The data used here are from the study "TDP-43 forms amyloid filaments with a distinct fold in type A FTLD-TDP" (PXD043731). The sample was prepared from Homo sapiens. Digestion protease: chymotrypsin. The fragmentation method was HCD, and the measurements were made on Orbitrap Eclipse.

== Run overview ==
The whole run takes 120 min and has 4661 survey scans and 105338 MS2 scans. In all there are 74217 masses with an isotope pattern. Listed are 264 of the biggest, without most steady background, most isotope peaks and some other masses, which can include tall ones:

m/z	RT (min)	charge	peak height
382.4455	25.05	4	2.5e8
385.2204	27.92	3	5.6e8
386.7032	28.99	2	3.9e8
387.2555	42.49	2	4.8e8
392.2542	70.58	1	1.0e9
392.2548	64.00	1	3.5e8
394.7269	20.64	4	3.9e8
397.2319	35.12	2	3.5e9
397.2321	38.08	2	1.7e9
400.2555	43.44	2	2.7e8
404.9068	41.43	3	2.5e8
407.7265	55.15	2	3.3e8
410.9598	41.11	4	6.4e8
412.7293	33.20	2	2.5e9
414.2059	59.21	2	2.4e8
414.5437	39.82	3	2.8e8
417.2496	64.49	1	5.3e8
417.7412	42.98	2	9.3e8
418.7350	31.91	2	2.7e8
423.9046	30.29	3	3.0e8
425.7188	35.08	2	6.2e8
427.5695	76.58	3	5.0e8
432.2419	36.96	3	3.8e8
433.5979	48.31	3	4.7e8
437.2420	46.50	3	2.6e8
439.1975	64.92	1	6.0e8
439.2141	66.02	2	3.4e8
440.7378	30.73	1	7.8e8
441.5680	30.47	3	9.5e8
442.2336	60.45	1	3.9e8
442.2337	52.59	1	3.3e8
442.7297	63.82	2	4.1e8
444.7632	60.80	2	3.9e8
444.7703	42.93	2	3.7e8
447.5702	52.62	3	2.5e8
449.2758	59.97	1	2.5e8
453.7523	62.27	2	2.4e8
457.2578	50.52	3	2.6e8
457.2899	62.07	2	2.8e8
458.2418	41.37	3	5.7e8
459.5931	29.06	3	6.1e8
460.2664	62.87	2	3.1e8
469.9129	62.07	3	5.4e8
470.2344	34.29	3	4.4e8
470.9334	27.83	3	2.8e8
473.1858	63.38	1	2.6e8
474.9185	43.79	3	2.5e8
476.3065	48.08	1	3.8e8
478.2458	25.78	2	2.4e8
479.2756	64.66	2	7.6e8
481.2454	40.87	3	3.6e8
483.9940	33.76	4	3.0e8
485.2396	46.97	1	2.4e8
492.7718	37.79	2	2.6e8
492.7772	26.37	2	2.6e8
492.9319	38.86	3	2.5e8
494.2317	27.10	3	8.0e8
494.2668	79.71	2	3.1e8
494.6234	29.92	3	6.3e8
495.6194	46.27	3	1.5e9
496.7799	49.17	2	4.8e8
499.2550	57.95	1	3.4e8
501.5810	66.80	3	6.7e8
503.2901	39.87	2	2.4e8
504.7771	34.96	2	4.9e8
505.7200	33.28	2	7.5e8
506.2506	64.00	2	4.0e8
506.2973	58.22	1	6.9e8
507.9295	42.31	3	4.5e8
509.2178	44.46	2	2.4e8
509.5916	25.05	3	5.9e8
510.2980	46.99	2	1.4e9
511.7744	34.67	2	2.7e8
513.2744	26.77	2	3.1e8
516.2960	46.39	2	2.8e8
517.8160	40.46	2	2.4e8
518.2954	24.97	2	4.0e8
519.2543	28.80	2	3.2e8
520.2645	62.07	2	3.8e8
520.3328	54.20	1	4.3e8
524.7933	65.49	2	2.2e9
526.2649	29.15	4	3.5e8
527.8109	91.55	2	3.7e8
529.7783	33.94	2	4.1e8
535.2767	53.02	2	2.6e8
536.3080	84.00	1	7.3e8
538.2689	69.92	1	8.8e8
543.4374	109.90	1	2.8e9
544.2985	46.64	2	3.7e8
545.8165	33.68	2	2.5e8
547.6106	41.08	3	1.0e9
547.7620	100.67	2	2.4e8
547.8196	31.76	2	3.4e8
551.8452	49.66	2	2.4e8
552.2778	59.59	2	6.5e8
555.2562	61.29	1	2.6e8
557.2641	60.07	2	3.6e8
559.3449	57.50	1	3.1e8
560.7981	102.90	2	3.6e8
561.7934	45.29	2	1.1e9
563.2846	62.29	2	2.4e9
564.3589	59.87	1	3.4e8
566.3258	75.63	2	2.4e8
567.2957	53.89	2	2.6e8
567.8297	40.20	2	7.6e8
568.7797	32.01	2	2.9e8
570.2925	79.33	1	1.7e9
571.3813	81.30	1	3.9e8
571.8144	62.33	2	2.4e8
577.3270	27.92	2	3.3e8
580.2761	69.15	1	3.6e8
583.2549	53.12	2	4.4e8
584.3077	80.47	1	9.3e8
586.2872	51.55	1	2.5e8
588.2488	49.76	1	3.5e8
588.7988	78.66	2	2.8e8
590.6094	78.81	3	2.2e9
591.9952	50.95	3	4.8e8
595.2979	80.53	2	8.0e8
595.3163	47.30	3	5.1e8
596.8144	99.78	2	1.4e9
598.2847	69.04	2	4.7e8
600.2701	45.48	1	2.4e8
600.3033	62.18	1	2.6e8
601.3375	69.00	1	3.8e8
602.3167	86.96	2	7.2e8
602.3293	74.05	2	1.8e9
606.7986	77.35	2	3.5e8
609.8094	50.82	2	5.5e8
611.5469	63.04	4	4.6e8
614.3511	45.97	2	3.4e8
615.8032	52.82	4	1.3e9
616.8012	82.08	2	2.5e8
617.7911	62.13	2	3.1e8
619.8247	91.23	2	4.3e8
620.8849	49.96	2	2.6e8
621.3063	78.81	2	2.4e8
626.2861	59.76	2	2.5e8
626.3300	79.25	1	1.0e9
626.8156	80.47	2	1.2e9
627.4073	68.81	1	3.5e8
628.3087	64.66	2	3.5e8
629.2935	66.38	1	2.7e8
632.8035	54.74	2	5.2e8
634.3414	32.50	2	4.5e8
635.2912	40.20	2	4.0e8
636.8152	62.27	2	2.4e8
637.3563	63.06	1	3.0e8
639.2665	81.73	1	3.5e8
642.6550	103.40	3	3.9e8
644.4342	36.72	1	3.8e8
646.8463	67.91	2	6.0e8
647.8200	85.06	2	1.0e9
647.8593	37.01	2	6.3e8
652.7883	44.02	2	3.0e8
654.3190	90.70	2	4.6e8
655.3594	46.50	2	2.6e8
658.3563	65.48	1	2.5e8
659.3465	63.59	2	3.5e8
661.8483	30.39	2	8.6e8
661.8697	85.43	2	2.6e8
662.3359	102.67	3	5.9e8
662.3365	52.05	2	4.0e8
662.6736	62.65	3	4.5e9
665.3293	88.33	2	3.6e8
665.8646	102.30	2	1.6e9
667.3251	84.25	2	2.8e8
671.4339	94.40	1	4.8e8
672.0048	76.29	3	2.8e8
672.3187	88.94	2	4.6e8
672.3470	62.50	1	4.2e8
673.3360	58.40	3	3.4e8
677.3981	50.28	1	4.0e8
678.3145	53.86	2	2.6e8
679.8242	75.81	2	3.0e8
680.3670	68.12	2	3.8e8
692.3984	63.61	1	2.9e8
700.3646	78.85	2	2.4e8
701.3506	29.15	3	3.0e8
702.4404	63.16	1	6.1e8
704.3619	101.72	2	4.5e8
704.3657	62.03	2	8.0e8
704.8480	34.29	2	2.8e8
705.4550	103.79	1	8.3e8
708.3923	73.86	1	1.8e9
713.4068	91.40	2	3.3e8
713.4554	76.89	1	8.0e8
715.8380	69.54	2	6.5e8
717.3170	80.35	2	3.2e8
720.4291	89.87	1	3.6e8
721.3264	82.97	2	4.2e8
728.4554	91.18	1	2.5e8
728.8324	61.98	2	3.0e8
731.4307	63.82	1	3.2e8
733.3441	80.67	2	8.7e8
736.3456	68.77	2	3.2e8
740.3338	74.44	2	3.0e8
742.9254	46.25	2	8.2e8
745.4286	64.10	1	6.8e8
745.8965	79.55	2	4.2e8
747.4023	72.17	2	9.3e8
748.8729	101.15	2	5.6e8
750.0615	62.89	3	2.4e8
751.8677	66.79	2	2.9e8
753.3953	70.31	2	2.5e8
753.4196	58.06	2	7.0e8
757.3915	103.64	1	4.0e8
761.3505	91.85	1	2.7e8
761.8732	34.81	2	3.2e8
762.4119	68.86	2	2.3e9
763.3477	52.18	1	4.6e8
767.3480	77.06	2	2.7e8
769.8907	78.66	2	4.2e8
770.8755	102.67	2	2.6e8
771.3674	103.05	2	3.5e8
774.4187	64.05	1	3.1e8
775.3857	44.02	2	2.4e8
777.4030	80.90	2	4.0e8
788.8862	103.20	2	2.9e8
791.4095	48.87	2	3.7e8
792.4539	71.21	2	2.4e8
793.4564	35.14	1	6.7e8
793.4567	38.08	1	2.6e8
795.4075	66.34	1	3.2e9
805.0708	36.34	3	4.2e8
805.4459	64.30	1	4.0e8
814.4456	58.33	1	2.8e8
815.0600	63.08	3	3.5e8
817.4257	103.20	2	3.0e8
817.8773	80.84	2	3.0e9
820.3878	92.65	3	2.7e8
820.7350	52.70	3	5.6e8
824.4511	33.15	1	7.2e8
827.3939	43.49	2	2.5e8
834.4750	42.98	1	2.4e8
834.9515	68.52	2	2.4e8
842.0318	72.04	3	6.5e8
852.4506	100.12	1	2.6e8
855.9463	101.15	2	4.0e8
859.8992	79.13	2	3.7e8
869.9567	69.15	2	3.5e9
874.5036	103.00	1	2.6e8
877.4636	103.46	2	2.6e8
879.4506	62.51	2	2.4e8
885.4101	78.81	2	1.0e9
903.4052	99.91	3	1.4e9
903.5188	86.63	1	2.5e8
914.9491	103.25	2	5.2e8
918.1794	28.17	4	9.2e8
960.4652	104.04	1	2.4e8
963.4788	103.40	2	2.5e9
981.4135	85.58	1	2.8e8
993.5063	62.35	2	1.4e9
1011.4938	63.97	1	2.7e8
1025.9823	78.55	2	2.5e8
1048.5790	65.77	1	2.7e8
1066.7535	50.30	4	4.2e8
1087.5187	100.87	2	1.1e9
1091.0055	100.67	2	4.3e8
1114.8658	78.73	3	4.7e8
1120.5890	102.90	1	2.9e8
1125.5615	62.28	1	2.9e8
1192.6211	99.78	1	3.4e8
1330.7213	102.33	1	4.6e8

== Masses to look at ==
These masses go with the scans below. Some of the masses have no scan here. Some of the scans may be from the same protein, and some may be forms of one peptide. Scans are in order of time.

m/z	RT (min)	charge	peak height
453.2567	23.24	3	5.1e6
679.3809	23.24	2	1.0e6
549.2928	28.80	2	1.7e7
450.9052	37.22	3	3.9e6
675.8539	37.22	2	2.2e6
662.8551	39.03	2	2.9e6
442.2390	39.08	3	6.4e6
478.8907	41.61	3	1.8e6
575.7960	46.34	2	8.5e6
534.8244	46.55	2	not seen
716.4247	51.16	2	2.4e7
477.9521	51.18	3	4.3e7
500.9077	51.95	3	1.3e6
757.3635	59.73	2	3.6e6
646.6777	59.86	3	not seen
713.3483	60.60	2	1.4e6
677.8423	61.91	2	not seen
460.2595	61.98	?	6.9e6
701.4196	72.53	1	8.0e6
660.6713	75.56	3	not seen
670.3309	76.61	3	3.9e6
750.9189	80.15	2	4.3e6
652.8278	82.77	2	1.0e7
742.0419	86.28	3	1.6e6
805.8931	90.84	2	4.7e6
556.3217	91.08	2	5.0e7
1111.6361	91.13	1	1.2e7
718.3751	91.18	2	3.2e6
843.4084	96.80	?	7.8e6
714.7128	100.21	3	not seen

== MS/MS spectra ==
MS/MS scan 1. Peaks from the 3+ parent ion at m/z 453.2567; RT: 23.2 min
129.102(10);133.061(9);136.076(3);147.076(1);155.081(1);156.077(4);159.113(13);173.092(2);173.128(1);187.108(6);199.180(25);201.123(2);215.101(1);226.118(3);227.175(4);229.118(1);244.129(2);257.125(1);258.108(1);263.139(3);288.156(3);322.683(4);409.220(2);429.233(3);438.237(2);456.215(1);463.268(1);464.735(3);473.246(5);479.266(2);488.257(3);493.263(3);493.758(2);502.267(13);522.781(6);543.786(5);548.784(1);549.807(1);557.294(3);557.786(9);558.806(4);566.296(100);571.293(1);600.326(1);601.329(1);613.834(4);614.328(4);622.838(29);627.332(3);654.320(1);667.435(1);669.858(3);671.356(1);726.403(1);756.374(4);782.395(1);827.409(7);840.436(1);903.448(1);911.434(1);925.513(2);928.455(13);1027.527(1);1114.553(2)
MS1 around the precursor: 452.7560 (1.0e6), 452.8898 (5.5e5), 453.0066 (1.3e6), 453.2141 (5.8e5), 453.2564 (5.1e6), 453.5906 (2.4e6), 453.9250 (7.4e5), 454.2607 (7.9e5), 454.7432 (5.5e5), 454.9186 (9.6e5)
Fragment annotation: 147.076 y_1 | 155.081 int TA-H2O | 159.113 int SV-CO | 173.092 int TA | 173.128 int IS-CO | 187.108 int SV | 199.180 a_2 | 201.123 int IS | 227.175 b_2 | 257.125 y_2-H2O | 258.108 y_2-NH3 | 288.156 int SVT | 322.683 y_5²⁺ | 464.735 y_8-NH3²⁺ | 473.246 y_8²⁺ | 488.257 y_4 | 522.781 y_9²⁺ | 557.294 y_10-H2O²⁺ | 557.786 y_10-NH3²⁺ | 566.296 y_10²⁺ | 613.834 y_11-H2O²⁺ | 614.328 y_11-NH3²⁺ | 622.838 y_11²⁺ | 627.332 y_5-NH3 | 756.374 y_6-NH3 | 827.409 y_7-NH3 | 928.455 y_8-NH3 | 1027.527 y_9-NH3 | 1114.553 y_10-NH3
What it could be:
  IISVTAERGRQQ 99%

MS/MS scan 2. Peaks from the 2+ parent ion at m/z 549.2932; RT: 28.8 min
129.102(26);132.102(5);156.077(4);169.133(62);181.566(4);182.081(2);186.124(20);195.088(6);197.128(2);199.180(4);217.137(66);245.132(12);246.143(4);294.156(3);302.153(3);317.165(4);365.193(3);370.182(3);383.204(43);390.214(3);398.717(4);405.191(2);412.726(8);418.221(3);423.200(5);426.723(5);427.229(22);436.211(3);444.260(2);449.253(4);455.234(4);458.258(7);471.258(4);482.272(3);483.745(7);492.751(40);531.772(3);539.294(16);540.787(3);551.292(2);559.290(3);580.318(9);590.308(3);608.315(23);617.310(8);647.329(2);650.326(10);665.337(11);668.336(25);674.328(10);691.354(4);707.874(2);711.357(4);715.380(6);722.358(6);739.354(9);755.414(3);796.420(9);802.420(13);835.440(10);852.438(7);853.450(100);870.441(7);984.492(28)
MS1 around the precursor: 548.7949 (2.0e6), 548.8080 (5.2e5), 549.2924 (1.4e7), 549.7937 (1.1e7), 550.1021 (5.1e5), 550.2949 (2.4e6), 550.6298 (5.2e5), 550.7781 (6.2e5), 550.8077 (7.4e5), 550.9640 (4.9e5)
Fragment annotation: 132.102 y_1 | 186.124 int GK | 195.088 int HG | 217.137 a_2 | 245.132 b_2 | 246.143 y_3 | 294.156 int GVH | 302.153 b_3 | 317.165 int MGK | 365.193 y_4-H2O | 383.204 y_4 | 398.717 y_8²⁺ | 418.221 y_9-H2O²⁺ | 423.200 int EGVH | 426.723 b_8²⁺ | 427.229 y_9²⁺ | 455.234 b_9²⁺ | 482.272 y_5 | 483.745 b_10²⁺ | 492.751 y_10²⁺ | 539.294 y_6 | 559.290 b_5 | 650.326 y_7-H2O | 668.336 y_7 | 715.380 b_7 | 835.440 y_9-H2O | 852.438 b_8 | 853.450 y_9 | 984.492 y_10
What it could be:
  LMGKEGVHGGL 99%

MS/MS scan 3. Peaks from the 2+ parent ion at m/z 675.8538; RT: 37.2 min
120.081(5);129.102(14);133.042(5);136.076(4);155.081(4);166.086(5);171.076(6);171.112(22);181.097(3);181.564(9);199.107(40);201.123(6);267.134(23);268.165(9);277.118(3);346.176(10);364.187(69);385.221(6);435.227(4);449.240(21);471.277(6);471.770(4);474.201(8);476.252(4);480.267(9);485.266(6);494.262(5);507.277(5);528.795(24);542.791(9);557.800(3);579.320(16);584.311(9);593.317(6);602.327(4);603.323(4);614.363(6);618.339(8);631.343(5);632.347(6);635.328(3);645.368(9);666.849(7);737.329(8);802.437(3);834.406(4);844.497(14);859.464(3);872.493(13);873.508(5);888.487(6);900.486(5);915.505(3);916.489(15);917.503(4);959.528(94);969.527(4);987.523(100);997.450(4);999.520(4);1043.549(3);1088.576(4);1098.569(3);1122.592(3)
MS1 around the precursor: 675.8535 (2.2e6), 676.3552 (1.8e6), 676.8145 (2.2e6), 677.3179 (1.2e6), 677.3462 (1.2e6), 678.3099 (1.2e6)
Fragment annotation: 120.081 imm F | 166.086 y_1 | 171.112 int PT-CO | 181.097 int PT-H2O | 199.107 int PT | 201.123 a_2 | 267.134 y_2 | 346.176 y_3-H2O | 364.187 y_3 | 385.221 b_3 | 435.227 y_4 | 485.266 b_10-H2O²⁺ | 494.262 b_10²⁺ | 542.791 b_11²⁺ | 584.311 b_12-H2O²⁺ | 593.317 b_12²⁺ | 614.363 b_5 | 618.339 y_12²⁺ | 666.849 parent-H2O²⁺ | 802.437 b_7 | 859.464 b_8 | 888.487 a_9 | 916.489 b_9 | 959.528 a_10 | 987.523 b_10 | 1122.592 y_11
What it could be:
  DLRTKSTGGAPTF 99%

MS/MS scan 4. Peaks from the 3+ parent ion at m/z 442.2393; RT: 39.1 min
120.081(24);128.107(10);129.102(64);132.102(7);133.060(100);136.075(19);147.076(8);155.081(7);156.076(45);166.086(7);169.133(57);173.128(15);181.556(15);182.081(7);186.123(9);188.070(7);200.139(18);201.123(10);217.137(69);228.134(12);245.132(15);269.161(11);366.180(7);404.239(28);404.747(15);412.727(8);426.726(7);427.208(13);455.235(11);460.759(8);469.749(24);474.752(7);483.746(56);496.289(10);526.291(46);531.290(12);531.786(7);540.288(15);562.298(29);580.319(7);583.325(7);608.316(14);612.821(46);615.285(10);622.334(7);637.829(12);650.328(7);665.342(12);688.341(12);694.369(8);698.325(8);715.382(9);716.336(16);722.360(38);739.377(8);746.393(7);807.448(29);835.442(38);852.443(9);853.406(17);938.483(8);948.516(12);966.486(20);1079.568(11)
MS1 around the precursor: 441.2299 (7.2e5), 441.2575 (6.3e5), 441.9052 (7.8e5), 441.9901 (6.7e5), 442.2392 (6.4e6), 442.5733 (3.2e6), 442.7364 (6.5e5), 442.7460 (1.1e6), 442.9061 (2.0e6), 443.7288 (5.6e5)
Relative to scan 2, this peptide measures about 227.12 Da heavier. Recurring here: scan 2's b_2, b_7, b_8, b_8²⁺, b_9²⁺ and b_10²⁺.
Fragment annotation: 133.060 y_1 | 217.137 a_2 | 228.134 y_2-H2O | 245.132 b_2 | 426.726 b_8²⁺ | 455.235 b_9²⁺ | 483.746 b_10²⁺ | 531.786 y_11-H2O²⁺ | 540.288 b_11²⁺ | 715.382 b_7 | 852.443 b_8 | 938.483 a_10 | 966.486 b_10 | 1079.568 b_11
What it could be:
  LMGKEGVHGGLIN 99%

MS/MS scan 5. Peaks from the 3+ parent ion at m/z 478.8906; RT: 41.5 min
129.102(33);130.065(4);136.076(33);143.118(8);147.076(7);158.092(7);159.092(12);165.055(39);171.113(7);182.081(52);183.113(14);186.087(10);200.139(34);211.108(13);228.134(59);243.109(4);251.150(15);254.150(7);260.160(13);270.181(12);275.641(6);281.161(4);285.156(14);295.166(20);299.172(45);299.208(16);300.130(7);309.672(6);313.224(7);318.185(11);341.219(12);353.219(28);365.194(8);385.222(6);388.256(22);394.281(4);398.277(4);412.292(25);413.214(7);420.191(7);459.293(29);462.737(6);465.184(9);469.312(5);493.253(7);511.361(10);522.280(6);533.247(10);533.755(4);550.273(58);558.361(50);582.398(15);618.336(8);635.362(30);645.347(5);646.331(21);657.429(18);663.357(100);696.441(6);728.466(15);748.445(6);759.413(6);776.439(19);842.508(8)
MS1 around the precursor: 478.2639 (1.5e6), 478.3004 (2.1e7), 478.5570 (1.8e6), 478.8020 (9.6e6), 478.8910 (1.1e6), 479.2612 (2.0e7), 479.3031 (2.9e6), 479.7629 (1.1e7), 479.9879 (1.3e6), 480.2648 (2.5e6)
Fragment annotation: 136.076 imm Y | 159.092 imm W | 182.081 y_1 | 420.191 b_8²⁺ | 465.184 y_3-NH3 | 533.755 b_10²⁺
What it could be:
  GESRHSQGINWY via the M+1 peak 70%

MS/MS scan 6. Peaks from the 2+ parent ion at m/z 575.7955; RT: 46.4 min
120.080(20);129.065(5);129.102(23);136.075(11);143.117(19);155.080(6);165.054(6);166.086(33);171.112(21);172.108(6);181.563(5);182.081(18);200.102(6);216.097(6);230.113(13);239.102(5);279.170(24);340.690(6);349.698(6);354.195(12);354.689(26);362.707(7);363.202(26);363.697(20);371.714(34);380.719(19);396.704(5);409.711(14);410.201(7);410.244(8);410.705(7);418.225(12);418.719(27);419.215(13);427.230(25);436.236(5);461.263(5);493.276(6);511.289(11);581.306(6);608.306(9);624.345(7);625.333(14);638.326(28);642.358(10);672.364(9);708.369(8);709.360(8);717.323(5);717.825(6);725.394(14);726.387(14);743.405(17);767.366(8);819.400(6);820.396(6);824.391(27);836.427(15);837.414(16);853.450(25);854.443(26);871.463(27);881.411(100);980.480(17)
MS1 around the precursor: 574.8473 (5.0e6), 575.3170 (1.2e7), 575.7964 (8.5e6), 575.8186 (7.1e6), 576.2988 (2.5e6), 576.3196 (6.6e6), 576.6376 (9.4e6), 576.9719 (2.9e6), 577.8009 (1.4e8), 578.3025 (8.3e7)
Fragment annotation: 120.080 imm F | 143.117 a_2 | 166.086 y_1 | 171.112 b_2 | 581.306 y_5 | 638.326 y_6 | 767.366 y_7 | 824.391 y_8 | 881.411 y_9 | 980.480 y_10
What it could be:
  GLVGGEGGRTTF 99%

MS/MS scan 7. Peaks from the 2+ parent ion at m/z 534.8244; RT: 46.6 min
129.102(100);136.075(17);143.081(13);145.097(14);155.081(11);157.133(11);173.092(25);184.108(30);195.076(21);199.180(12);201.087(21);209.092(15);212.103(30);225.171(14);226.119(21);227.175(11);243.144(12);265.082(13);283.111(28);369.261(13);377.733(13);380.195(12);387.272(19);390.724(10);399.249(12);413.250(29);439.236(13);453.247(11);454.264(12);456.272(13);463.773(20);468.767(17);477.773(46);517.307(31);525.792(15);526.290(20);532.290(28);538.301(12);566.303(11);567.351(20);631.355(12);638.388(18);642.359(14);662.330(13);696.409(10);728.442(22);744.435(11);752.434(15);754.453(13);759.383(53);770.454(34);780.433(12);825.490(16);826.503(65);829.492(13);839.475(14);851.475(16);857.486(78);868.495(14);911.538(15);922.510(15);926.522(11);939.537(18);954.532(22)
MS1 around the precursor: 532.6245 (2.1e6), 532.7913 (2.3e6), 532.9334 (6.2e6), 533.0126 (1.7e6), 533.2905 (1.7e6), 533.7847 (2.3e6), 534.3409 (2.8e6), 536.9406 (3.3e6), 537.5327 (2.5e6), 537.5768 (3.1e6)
Fragment annotation: 226.119 b_2-NH3 | 243.144 b_2 | 696.409 b_6 | 826.503 y_8
What it could be:
  KNPEVKLAGL 60%

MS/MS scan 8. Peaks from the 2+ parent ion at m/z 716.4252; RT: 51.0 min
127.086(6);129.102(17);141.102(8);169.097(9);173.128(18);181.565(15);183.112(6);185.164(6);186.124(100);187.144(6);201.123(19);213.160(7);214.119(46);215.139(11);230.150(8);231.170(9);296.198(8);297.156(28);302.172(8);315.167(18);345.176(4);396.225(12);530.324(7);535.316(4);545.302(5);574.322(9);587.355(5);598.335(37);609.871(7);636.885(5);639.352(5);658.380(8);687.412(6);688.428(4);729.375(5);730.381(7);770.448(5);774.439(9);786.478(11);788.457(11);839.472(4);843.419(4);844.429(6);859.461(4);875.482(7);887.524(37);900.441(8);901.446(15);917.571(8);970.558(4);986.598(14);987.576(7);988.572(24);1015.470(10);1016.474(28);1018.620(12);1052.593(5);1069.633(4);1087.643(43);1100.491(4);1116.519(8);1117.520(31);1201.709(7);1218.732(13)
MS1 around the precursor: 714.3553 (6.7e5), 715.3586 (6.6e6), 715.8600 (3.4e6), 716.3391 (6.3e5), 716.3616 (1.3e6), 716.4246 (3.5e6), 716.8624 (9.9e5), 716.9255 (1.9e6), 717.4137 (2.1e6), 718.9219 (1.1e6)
Fragment annotation: 186.124 a_2 | 213.160 y_2-H2O | 214.119 b_2 | 231.170 y_2 | 297.156 b_3-H2O | 302.172 int TVT | 315.167 b_3 | 345.176 int KTD | 396.225 b_4-H2O | 609.871 y_11²⁺ | 688.428 y_6 | 859.461 b_8 | 917.571 y_8 | 1018.620 y_9 | 1201.709 y_11-NH3 | 1218.732 y_11
What it could be:
  NVTVTKTDKTLVL 99%

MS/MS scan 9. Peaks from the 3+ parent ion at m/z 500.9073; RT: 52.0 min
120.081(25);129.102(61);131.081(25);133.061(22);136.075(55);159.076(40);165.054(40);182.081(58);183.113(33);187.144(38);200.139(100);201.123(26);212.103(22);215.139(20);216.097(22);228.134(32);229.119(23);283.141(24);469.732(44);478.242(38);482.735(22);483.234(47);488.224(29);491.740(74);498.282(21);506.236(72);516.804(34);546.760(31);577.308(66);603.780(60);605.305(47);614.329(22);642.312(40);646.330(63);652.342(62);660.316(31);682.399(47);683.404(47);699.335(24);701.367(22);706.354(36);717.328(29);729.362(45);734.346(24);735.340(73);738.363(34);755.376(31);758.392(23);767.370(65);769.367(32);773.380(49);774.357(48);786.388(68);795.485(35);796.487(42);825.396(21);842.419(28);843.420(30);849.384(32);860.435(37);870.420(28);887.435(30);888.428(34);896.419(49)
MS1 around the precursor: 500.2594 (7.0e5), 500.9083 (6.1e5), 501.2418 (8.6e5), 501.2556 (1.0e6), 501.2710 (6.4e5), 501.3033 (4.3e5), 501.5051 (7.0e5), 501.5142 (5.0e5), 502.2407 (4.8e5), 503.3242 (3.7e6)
Fragment annotation: 120.081 imm F | 136.075 imm Y | 182.081 y_1 | 478.242 a_4 | 488.224 b_4-H2O | 506.236 b_4 | 546.760 b_9²⁺ | 577.308 a_5 | 603.780 b_10²⁺ | 605.305 b_5 | 652.342 y_5 | 660.316 b_11²⁺ | 706.354 a_6 | 717.328 b_6-NH3 | 734.346 b_6 | 767.370 y_6 | 849.384 b_7 | 896.419 y_7
What it could be:
  DRFSVEDSRNLY 99%

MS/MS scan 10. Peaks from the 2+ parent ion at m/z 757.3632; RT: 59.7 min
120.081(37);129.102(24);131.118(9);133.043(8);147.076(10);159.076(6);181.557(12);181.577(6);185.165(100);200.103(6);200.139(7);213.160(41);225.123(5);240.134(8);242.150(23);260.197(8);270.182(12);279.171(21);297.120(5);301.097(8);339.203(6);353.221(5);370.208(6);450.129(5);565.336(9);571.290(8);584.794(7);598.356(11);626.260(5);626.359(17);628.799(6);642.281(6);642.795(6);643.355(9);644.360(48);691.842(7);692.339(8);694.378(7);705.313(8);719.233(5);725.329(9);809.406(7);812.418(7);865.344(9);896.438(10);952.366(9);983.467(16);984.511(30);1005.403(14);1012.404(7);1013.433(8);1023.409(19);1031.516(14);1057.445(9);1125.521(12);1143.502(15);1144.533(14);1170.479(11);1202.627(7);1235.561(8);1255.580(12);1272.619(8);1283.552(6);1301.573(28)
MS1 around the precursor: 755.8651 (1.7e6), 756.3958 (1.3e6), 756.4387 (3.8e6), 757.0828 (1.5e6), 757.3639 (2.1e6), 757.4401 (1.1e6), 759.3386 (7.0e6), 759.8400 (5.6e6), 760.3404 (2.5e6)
Fragment annotation: 120.081 imm F | 133.043 imm C(cam) | 159.076 int GT | 185.165 a_2 | 213.160 b_2 | 270.182 b_3 | 279.171 y_2 | 353.221 b_4-H2O | 450.129 int C(+57.02)SSD | 565.336 y_5 | 642.281 y_12-H2O²⁺ | 694.378 y_6 | 809.406 y_7 | 896.438 y_8 | 983.467 y_9 | 1143.502 y_10 | 1235.561 b_12 | 1283.552 y_12-H2O | 1301.573 y_12
What it could be:
  VIGTC(+57.02)SSDEKSAFL 99%

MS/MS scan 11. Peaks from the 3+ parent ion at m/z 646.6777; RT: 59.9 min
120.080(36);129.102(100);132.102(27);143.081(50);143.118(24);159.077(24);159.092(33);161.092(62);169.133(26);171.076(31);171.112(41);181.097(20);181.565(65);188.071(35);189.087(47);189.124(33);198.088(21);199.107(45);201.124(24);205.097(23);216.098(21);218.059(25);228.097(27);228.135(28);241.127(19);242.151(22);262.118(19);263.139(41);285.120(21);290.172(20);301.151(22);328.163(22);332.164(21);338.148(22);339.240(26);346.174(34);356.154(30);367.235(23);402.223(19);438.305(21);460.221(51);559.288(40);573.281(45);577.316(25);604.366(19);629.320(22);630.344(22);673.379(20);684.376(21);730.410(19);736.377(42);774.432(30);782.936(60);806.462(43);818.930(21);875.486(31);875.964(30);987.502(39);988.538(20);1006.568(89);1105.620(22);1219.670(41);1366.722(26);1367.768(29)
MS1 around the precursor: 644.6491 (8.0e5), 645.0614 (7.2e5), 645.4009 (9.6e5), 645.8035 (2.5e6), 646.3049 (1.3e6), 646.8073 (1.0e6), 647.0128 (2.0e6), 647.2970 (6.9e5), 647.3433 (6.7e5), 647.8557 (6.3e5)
Fragment annotation: 120.080 imm F | 132.102 y_1 | 161.092 a_2 | 171.076 b_2-H2O | 189.087 b_2 | 198.088 int TGG-H2O | 216.098 int TGG | 228.097 b_3-H2O | 285.120 b_4-H2O | 328.163 int PTF-H2O | 346.174 int PTF | 356.154 b_5-H2O | 460.221 int PTFN | 559.288 int PTFNV | 577.316 y_5 | 774.432 y_14-NH3²⁺ | 782.936 y_14²⁺ | 806.462 y_7 | 875.486 y_17²⁺ | 1006.568 y_9 | 1219.670 y_11
What it could be:
  STGGAPTFNVTVTKTDKTL 90%

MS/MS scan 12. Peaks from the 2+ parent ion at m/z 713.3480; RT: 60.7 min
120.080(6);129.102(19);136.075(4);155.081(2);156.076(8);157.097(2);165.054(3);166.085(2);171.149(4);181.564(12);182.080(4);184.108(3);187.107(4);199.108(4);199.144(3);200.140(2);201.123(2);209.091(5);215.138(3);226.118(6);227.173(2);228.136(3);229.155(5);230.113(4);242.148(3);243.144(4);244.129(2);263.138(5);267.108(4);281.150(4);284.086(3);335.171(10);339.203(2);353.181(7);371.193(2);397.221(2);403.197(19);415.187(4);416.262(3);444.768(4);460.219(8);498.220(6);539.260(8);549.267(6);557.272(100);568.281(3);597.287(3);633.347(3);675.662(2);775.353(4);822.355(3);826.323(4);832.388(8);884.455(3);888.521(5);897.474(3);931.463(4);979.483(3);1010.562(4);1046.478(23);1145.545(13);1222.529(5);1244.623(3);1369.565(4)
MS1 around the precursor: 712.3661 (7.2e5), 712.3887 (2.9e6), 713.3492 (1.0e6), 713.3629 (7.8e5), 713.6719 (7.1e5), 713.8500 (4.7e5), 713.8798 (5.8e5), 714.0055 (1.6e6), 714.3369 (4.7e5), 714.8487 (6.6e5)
Fragment annotation: 136.075 imm Y | 182.080 y_1 | 263.138 y_2-H2O | 281.150 y_2 | 549.267 b_4 | 775.353 b_6 | 832.388 b_7 | 931.463 b_8 | 1046.478 b_9 | 1145.545 b_10 | 1244.623 b_11
What it could be:
  KQEYPEGVDVVY 99%

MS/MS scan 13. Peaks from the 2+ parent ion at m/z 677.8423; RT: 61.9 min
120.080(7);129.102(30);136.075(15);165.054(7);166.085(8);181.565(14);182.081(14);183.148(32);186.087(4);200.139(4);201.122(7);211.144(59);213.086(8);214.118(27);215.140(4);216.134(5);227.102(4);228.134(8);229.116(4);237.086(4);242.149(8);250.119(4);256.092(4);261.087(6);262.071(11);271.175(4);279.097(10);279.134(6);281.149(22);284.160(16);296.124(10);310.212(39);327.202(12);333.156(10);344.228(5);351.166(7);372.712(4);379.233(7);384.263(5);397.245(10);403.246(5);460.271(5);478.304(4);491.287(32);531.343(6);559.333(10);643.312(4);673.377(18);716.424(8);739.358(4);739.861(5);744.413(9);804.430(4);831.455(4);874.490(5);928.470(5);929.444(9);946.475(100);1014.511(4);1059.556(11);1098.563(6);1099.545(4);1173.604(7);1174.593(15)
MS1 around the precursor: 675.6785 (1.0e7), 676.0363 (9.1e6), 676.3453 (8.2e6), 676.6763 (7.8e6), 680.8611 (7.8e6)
Fragment annotation: 120.080 imm F | 136.075 imm Y | 182.081 y_1 | 279.097 y_2-NH3 | 296.124 y_2 | 372.712 b_7²⁺ | 403.246 b_3 | 460.271 b_4 | 531.343 a_5 | 559.333 b_5 | 673.377 b_6 | 716.424 a_7 | 744.413 b_7 | 831.455 b_8 | 928.470 b_9-H2O | 929.444 b_9-NH3 | 946.475 b_9 | 1059.556 b_10 | 1173.604 b_11
What it could be:
  RFVGVNASDINY 99%

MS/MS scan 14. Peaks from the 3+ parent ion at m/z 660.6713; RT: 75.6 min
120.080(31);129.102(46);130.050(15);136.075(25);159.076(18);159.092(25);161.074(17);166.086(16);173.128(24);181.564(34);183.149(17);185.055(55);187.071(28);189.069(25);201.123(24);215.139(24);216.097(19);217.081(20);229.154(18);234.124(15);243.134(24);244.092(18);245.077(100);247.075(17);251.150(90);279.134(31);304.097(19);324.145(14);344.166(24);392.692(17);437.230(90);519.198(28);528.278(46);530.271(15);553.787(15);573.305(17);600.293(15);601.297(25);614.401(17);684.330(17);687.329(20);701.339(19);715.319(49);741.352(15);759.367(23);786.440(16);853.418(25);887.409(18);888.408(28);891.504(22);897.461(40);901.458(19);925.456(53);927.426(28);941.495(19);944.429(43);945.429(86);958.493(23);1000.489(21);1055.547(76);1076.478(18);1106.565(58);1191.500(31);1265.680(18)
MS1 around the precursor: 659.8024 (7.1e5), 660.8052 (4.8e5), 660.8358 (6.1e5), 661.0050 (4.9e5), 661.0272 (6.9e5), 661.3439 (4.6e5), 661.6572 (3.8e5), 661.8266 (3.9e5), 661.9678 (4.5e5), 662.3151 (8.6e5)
Fragment annotation: 519.198 b_4 | 528.278 y_10²⁺ | 614.401 y_5 | 715.319 b_6 | 786.440 y_7 | 897.461 a_8 | 925.456 b_8 | 958.493 y_9 | 1055.547 y_10 | 1265.680 y_12
What it could be:
  SRDC(+57.02)PVPLPGDGDLLVRN 90%

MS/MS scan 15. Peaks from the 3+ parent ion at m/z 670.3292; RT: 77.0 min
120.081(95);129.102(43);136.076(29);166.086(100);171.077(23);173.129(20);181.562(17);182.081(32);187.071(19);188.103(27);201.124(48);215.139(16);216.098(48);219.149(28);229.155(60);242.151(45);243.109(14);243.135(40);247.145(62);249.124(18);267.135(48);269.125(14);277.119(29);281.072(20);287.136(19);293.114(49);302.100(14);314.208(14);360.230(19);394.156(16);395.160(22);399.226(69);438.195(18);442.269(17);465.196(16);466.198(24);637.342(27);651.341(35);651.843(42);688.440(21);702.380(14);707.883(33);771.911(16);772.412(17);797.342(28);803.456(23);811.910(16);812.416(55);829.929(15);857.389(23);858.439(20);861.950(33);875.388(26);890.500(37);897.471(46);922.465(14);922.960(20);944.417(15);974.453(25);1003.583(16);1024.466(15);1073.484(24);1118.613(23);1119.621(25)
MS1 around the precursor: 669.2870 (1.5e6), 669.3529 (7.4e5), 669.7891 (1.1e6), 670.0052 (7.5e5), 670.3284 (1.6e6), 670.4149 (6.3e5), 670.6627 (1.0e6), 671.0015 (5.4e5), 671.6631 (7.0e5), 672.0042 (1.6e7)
Fragment annotation: 120.081 imm F | 166.086 y_1 | 243.109 b_3 | 277.119 y_2-H2O | 302.100 int DGE | 314.208 int SLL | 442.269 int SLLQ | 651.341 b_12²⁺ | 651.843 b_12²⁺ M+1 | 707.883 b_13²⁺ | 771.911 b_14²⁺ | 772.412 b_14²⁺ M+1 | 812.416 b_8-H2O | 922.465 b_17²⁺ | 922.960 b_17²⁺ M+1
What it could be:
  GGQKC(+57.02)SVIRDSLLQDGEF 90%

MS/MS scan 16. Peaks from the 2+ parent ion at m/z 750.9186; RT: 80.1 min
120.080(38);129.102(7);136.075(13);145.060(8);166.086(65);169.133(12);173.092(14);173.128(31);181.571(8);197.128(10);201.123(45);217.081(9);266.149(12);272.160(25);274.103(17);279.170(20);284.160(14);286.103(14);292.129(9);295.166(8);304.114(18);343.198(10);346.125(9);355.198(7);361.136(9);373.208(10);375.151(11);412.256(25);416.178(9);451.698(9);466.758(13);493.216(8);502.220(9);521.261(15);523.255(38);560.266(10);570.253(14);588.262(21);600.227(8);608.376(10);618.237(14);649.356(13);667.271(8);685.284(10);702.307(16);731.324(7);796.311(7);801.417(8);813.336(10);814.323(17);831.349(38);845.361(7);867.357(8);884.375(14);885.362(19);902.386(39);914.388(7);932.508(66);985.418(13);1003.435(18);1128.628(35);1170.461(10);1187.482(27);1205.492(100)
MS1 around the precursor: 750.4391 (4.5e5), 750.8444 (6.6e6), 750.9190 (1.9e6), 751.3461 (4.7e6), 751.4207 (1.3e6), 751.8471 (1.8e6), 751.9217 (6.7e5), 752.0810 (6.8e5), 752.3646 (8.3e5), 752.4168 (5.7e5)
Fragment annotation: 136.075 imm Y | 173.128 a_2 | 201.123 b_2 | 266.149 int VPS-H2O | 272.160 b_3 | 284.160 int VPS | 295.166 y_2 | 355.198 b_4-H2O | 373.208 b_4 | 412.256 int PSVK | 466.758 y_8²⁺ | 521.261 y_4 | 608.376 int PVPSVK | 649.356 y_5 | 932.508 y_8 | 1128.628 y_10
What it could be:
  SIATPVPSVKPEYL 99%

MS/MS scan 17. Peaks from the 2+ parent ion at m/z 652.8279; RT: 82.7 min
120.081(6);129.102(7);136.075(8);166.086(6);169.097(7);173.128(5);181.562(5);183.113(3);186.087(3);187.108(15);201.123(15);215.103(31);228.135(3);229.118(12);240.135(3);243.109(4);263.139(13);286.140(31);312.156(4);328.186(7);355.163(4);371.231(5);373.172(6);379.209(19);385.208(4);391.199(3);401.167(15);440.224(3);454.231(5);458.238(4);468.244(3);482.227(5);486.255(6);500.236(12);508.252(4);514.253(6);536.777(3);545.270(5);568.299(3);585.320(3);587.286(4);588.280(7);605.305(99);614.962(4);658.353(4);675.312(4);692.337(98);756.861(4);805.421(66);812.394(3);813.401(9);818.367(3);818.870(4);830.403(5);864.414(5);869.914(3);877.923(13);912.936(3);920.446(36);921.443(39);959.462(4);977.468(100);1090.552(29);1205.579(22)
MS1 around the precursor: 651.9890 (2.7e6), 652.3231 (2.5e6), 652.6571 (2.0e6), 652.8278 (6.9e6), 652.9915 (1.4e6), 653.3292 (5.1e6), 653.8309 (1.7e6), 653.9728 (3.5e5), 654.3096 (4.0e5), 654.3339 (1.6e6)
Fragment annotation: 120.081 imm F | 166.086 y_1 | 173.128 int LS-CO | 183.113 int LS-H2O | 187.108 a_2 | 201.123 int LS | 215.103 b_2 | 229.118 int DL | 286.140 int DLG | 328.186 b_3 | 373.172 int GDLS | 379.209 y_3 | 385.208 b_4 | 401.167 int DLGD | 440.224 int PEGR | 482.227 b_5-H2O | 500.236 b_5 | 508.252 y_4 | 536.777 y_10-H2O²⁺ | 588.280 y_5-NH3 | 605.305 y_5 | 675.312 y_6-NH3 | 692.337 y_6 | 805.421 y_7 | 920.446 y_8 | 921.443 y_8 M+1 | 959.462 y_9-H2O | 977.468 y_9 | 1090.552 y_10 | 1205.579 y_11
What it could be:
  VDLGDLSPEGRF 99%

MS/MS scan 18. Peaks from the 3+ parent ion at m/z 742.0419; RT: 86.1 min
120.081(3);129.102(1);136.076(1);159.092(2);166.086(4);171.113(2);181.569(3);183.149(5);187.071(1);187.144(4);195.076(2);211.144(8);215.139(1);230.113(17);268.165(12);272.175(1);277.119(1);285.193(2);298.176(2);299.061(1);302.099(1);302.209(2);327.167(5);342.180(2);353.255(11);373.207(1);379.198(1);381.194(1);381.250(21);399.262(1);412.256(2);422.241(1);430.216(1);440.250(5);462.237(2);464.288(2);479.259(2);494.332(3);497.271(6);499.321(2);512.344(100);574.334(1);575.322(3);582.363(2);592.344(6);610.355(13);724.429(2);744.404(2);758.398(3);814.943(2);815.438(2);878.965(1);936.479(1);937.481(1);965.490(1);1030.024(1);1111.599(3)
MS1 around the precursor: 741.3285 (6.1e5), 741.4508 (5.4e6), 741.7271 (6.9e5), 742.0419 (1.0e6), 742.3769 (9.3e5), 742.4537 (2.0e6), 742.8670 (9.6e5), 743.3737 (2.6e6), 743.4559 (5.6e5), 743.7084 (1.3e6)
Fragment annotation: 120.081 imm F | 166.086 y_1 | 187.144 a_2 | 215.139 b_2 | 277.119 y_2-H2O | 758.398 b_14²⁺ | 814.943 b_15²⁺ | 815.438 b_15²⁺ M+1 | 878.965 b_16²⁺ | 936.479 b_17²⁺
What it could be:
  TLGGQKC(+57.02)SVIRDSLLQDGEF via the M+1 peak 90%

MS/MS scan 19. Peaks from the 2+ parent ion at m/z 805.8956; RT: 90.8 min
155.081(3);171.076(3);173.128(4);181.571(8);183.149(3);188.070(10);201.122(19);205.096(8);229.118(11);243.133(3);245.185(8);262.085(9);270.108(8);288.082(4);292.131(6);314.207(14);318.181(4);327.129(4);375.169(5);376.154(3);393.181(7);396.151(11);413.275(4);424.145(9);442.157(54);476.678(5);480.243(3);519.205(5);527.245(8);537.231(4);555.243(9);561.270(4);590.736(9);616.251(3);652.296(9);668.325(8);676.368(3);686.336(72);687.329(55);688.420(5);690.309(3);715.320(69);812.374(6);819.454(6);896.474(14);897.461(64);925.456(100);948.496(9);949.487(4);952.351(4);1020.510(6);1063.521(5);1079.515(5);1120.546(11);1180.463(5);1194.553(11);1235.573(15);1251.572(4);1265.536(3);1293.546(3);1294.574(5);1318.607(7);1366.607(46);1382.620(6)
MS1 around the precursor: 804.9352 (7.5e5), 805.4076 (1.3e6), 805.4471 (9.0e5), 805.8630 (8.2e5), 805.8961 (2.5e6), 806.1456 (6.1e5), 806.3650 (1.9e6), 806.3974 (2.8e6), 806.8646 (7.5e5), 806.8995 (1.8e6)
Relative to scan 14, the neutral mass is about 369.22 Da lighter. Recurring here: that scan's b_4, b_6 and b_8. Shifted by that mass: scan 14's y_5 to 245.185 (y_2 here), y_10 to 686.336 (y_7 here), y_12 to 896.474 (y_9 here).
Fragment annotation: 155.081 int PG | 201.122 int DL-CO | 229.118 int DL | 245.185 y_2 | 270.108 int PGD | 288.082 int DGD | 327.129 int PGDG | 442.157 int PGDGD | 480.243 int PLPGD | 519.205 b_4 | 555.243 int PGDGDL | 616.251 b_5 | 668.325 y_7-H2O | 686.336 y_7 | 687.329 a_6 | 715.320 b_6 | 812.374 b_7 | 896.474 y_9 | 897.461 a_8 | 925.456 b_8 | 1194.553 b_11 | 1251.572 b_12 | 1366.607 b_13
What it could be:
  SRDC(+57.02)PVPLPGDGDLL 99%

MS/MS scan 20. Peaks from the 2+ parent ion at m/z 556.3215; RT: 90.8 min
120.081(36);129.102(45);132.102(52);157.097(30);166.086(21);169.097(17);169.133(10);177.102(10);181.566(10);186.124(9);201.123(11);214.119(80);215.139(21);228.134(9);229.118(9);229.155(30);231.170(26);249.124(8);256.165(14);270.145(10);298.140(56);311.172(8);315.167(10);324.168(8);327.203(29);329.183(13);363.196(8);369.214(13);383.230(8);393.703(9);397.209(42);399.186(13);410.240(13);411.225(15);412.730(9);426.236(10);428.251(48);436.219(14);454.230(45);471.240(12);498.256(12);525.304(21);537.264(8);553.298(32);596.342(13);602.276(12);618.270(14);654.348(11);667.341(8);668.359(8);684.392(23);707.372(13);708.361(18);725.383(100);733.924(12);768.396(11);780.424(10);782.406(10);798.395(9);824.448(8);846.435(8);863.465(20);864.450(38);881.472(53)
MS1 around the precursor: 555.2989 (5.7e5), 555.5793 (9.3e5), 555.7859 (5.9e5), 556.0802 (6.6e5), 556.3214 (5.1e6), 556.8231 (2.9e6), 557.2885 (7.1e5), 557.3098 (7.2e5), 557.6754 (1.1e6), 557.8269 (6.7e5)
Fragment annotation: 129.102 int VG-CO | 132.102 y_1 | 157.097 int VG | 169.097 int PA | 186.124 a_2 | 201.123 int EV-CO | 214.119 b_2 | 215.139 int IT | 228.134 int NI | 229.118 int EV | 231.170 y_2 | 256.165 int VGV | 270.145 int TPA | 298.140 int PAE | 311.172 int NIT-H2O | 327.203 b_3 | 329.183 int NIT | 383.230 int ITPA | 397.209 int PAEV | 399.186 int TPAE | 410.240 b_4-H2O | 411.225 b_4-NH3 | 426.236 int NITP | 428.251 b_4 | 454.230 int PAEVG | 525.304 b_5 | 553.298 int PAEVGV | 596.342 b_6 | 684.392 y_7 | 707.372 b_7-H2O | 708.361 b_7-NH3 | 725.383 b_7 | 824.448 b_8 | 863.465 b_9-H2O | 864.450 b_9-NH3 | 881.472 b_9
What it could be:
  VNITPAEVGVL 99%

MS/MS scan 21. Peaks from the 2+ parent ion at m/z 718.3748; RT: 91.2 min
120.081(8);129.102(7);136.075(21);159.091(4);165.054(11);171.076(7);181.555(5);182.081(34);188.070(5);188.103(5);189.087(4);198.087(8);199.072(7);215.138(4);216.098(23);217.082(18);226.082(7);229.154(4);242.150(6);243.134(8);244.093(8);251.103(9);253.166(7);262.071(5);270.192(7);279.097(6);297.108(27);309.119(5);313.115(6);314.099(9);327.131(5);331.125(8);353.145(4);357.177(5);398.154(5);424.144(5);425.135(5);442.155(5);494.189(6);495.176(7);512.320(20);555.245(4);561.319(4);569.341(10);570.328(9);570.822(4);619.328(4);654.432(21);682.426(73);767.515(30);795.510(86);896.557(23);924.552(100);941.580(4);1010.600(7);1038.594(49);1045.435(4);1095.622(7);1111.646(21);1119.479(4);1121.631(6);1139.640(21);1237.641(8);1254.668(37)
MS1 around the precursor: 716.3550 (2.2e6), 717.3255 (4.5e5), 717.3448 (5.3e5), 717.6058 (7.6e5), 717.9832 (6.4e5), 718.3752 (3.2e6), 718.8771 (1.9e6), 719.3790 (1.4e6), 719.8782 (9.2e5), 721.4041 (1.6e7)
Fragment annotation: 136.075 imm Y | 182.081 y_1 | 188.103 int NT-CO | 189.087 int TD-CO | 198.087 int NT-H2O | 199.072 int TD-H2O | 215.138 int LE-CO | 216.098 int NT | 217.082 int TD | 226.082 int EN-H2O | 243.134 int LE | 244.093 int EN | 253.166 b_2-NH3 | 270.192 b_2 | 279.097 y_2-H2O | 297.108 y_2 | 313.115 int NTD-H2O | 331.125 int NTD | 357.177 int LEN | 398.154 y_3 | 494.189 y_4-H2O | 495.176 y_4-NH3 | 512.320 b_4 | 561.319 b_10-H2O²⁺ | 569.341 b_5 | 570.328 b_10²⁺ | 619.328 b_11-NH3²⁺ | 654.432 a_6 | 682.426 b_6 | 767.515 a_7 | 795.510 b_7 | 896.557 a_8 | 924.552 b_8 | 1010.600 a_9 | 1038.594 b_9 | 1111.646 a_10 | 1121.631 b_10-H2O | 1139.640 b_10 | 1237.641 b_11-NH3 | 1254.668 b_11
What it could be:
  IRLEGLLENTDY 99%

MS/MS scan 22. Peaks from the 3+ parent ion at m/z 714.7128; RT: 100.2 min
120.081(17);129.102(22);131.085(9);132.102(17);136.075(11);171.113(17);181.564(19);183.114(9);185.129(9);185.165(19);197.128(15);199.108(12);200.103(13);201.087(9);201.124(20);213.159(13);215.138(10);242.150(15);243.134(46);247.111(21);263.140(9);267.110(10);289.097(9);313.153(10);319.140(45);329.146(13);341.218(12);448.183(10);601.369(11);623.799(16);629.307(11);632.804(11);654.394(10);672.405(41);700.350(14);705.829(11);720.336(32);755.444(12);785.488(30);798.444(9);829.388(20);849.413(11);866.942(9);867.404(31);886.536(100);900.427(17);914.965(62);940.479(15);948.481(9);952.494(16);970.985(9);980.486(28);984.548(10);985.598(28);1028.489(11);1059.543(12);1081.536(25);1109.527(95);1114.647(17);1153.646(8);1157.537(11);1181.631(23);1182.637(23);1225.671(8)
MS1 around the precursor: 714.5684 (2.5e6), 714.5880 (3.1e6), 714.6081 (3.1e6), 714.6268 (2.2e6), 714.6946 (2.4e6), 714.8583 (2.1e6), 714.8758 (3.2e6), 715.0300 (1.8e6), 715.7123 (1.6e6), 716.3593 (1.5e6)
Fragment annotation: 132.102 y_1 | 185.165 a_2 | 213.159 b_2 | 243.134 y_2-H2O | 329.146 int QAE | 341.218 b_3 | 601.369 y_5 | 629.307 b_5 | 654.394 y_6-H2O | 672.405 y_6 | 700.350 b_6 | 785.488 y_7 | 829.388 b_7 | 886.536 y_8 | 900.427 b_8 | 985.598 y_9 | 1028.489 b_9 | 1114.647 y_10 | 1157.537 b_10 | 1225.671 y_11-NH3
What it could be:
  VIQC(+57.02)QAEAQEVTIARAIEL 99%

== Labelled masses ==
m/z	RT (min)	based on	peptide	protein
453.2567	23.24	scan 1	IISVTAERGRQQ	TNR
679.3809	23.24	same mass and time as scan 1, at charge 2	IISVTAERGRQQ	TNR
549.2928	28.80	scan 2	LMGKEGVHGGL	PFN1
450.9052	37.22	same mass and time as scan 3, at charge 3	DLRTKSTGGAPTF	PFN1
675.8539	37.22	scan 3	DLRTKSTGGAPTF	PFN1
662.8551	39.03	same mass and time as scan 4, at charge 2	LMGKEGVHGGLIN	PFN1
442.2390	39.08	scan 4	LMGKEGVHGGLIN	PFN1
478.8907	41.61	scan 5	GESRHSQGINWY via the M+1 peak (uncertain)	TNR, if the peptide is right
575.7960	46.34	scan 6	GLVGGEGGRTTF	TNR
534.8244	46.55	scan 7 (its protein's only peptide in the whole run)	KNPEVKLAGL (uncertain)	AMT, if the peptide is right (rests on one peptide)
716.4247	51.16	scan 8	NVTVTKTDKTLVL	PFN1
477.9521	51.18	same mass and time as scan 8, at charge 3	NVTVTKTDKTLVL	PFN1
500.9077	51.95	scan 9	DRFSVEDSRNLY	TNR
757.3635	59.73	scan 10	VIGTC(+57.02)SSDEKSAFL	PTGR3
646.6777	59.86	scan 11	STGGAPTFNVTVTKTDKTL	PFN1
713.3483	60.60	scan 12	KQEYPEGVDVVY	PTGR3
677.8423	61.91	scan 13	RFVGVNASDINY	PTGR3
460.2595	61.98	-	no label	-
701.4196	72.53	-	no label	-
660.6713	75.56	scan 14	SRDC(+57.02)PVPLPGDGDLLVRN	PTGR3
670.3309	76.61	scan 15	GGQKC(+57.02)SVIRDSLLQDGEF	PFN1
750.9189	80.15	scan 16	SIATPVPSVKPEYL	PTGR3
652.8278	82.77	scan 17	VDLGDLSPEGRF	PTGR3
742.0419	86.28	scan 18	TLGGQKC(+57.02)SVIRDSLLQDGEF via the M+1 peak	PFN1
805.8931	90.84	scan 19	SRDC(+57.02)PVPLPGDGDLL	PTGR3
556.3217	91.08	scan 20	VNITPAEVGVL	PFN1
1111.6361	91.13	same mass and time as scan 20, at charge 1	VNITPAEVGVL	PFN1
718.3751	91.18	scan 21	IRLEGLLENTDY	TNR
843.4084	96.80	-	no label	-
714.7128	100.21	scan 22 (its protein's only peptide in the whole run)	VIQC(+57.02)QAEAQEVTIARAIEL	BROX (rests on one peptide)

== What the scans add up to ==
- Scans 1, 6, 9 and 21: 4 peptides of Tenascin-R (TNR, Q92752). These scans cover residues 539-550, 751-762, 1094-1105 and 1242-1253 of its 1358 residues. Scan 5 may belong here too.
- Scans 2, 3, 4, 8, 11, 15, 18 and 20: 8 peptides of Profilin-1 (PFN1, P07737). These scans cover residues 41-51, 65-84 and 87-125 of its 140 residues.
- Scans 10, 12, 13, 14, 16, 17 and 19: 7 peptides of Prostaglandin reductase 3 (PTGR3, Q8N4Q0). These scans cover residues 52-81, 138-151, 200-213, 234-245 and 332-343 of its 377 residues.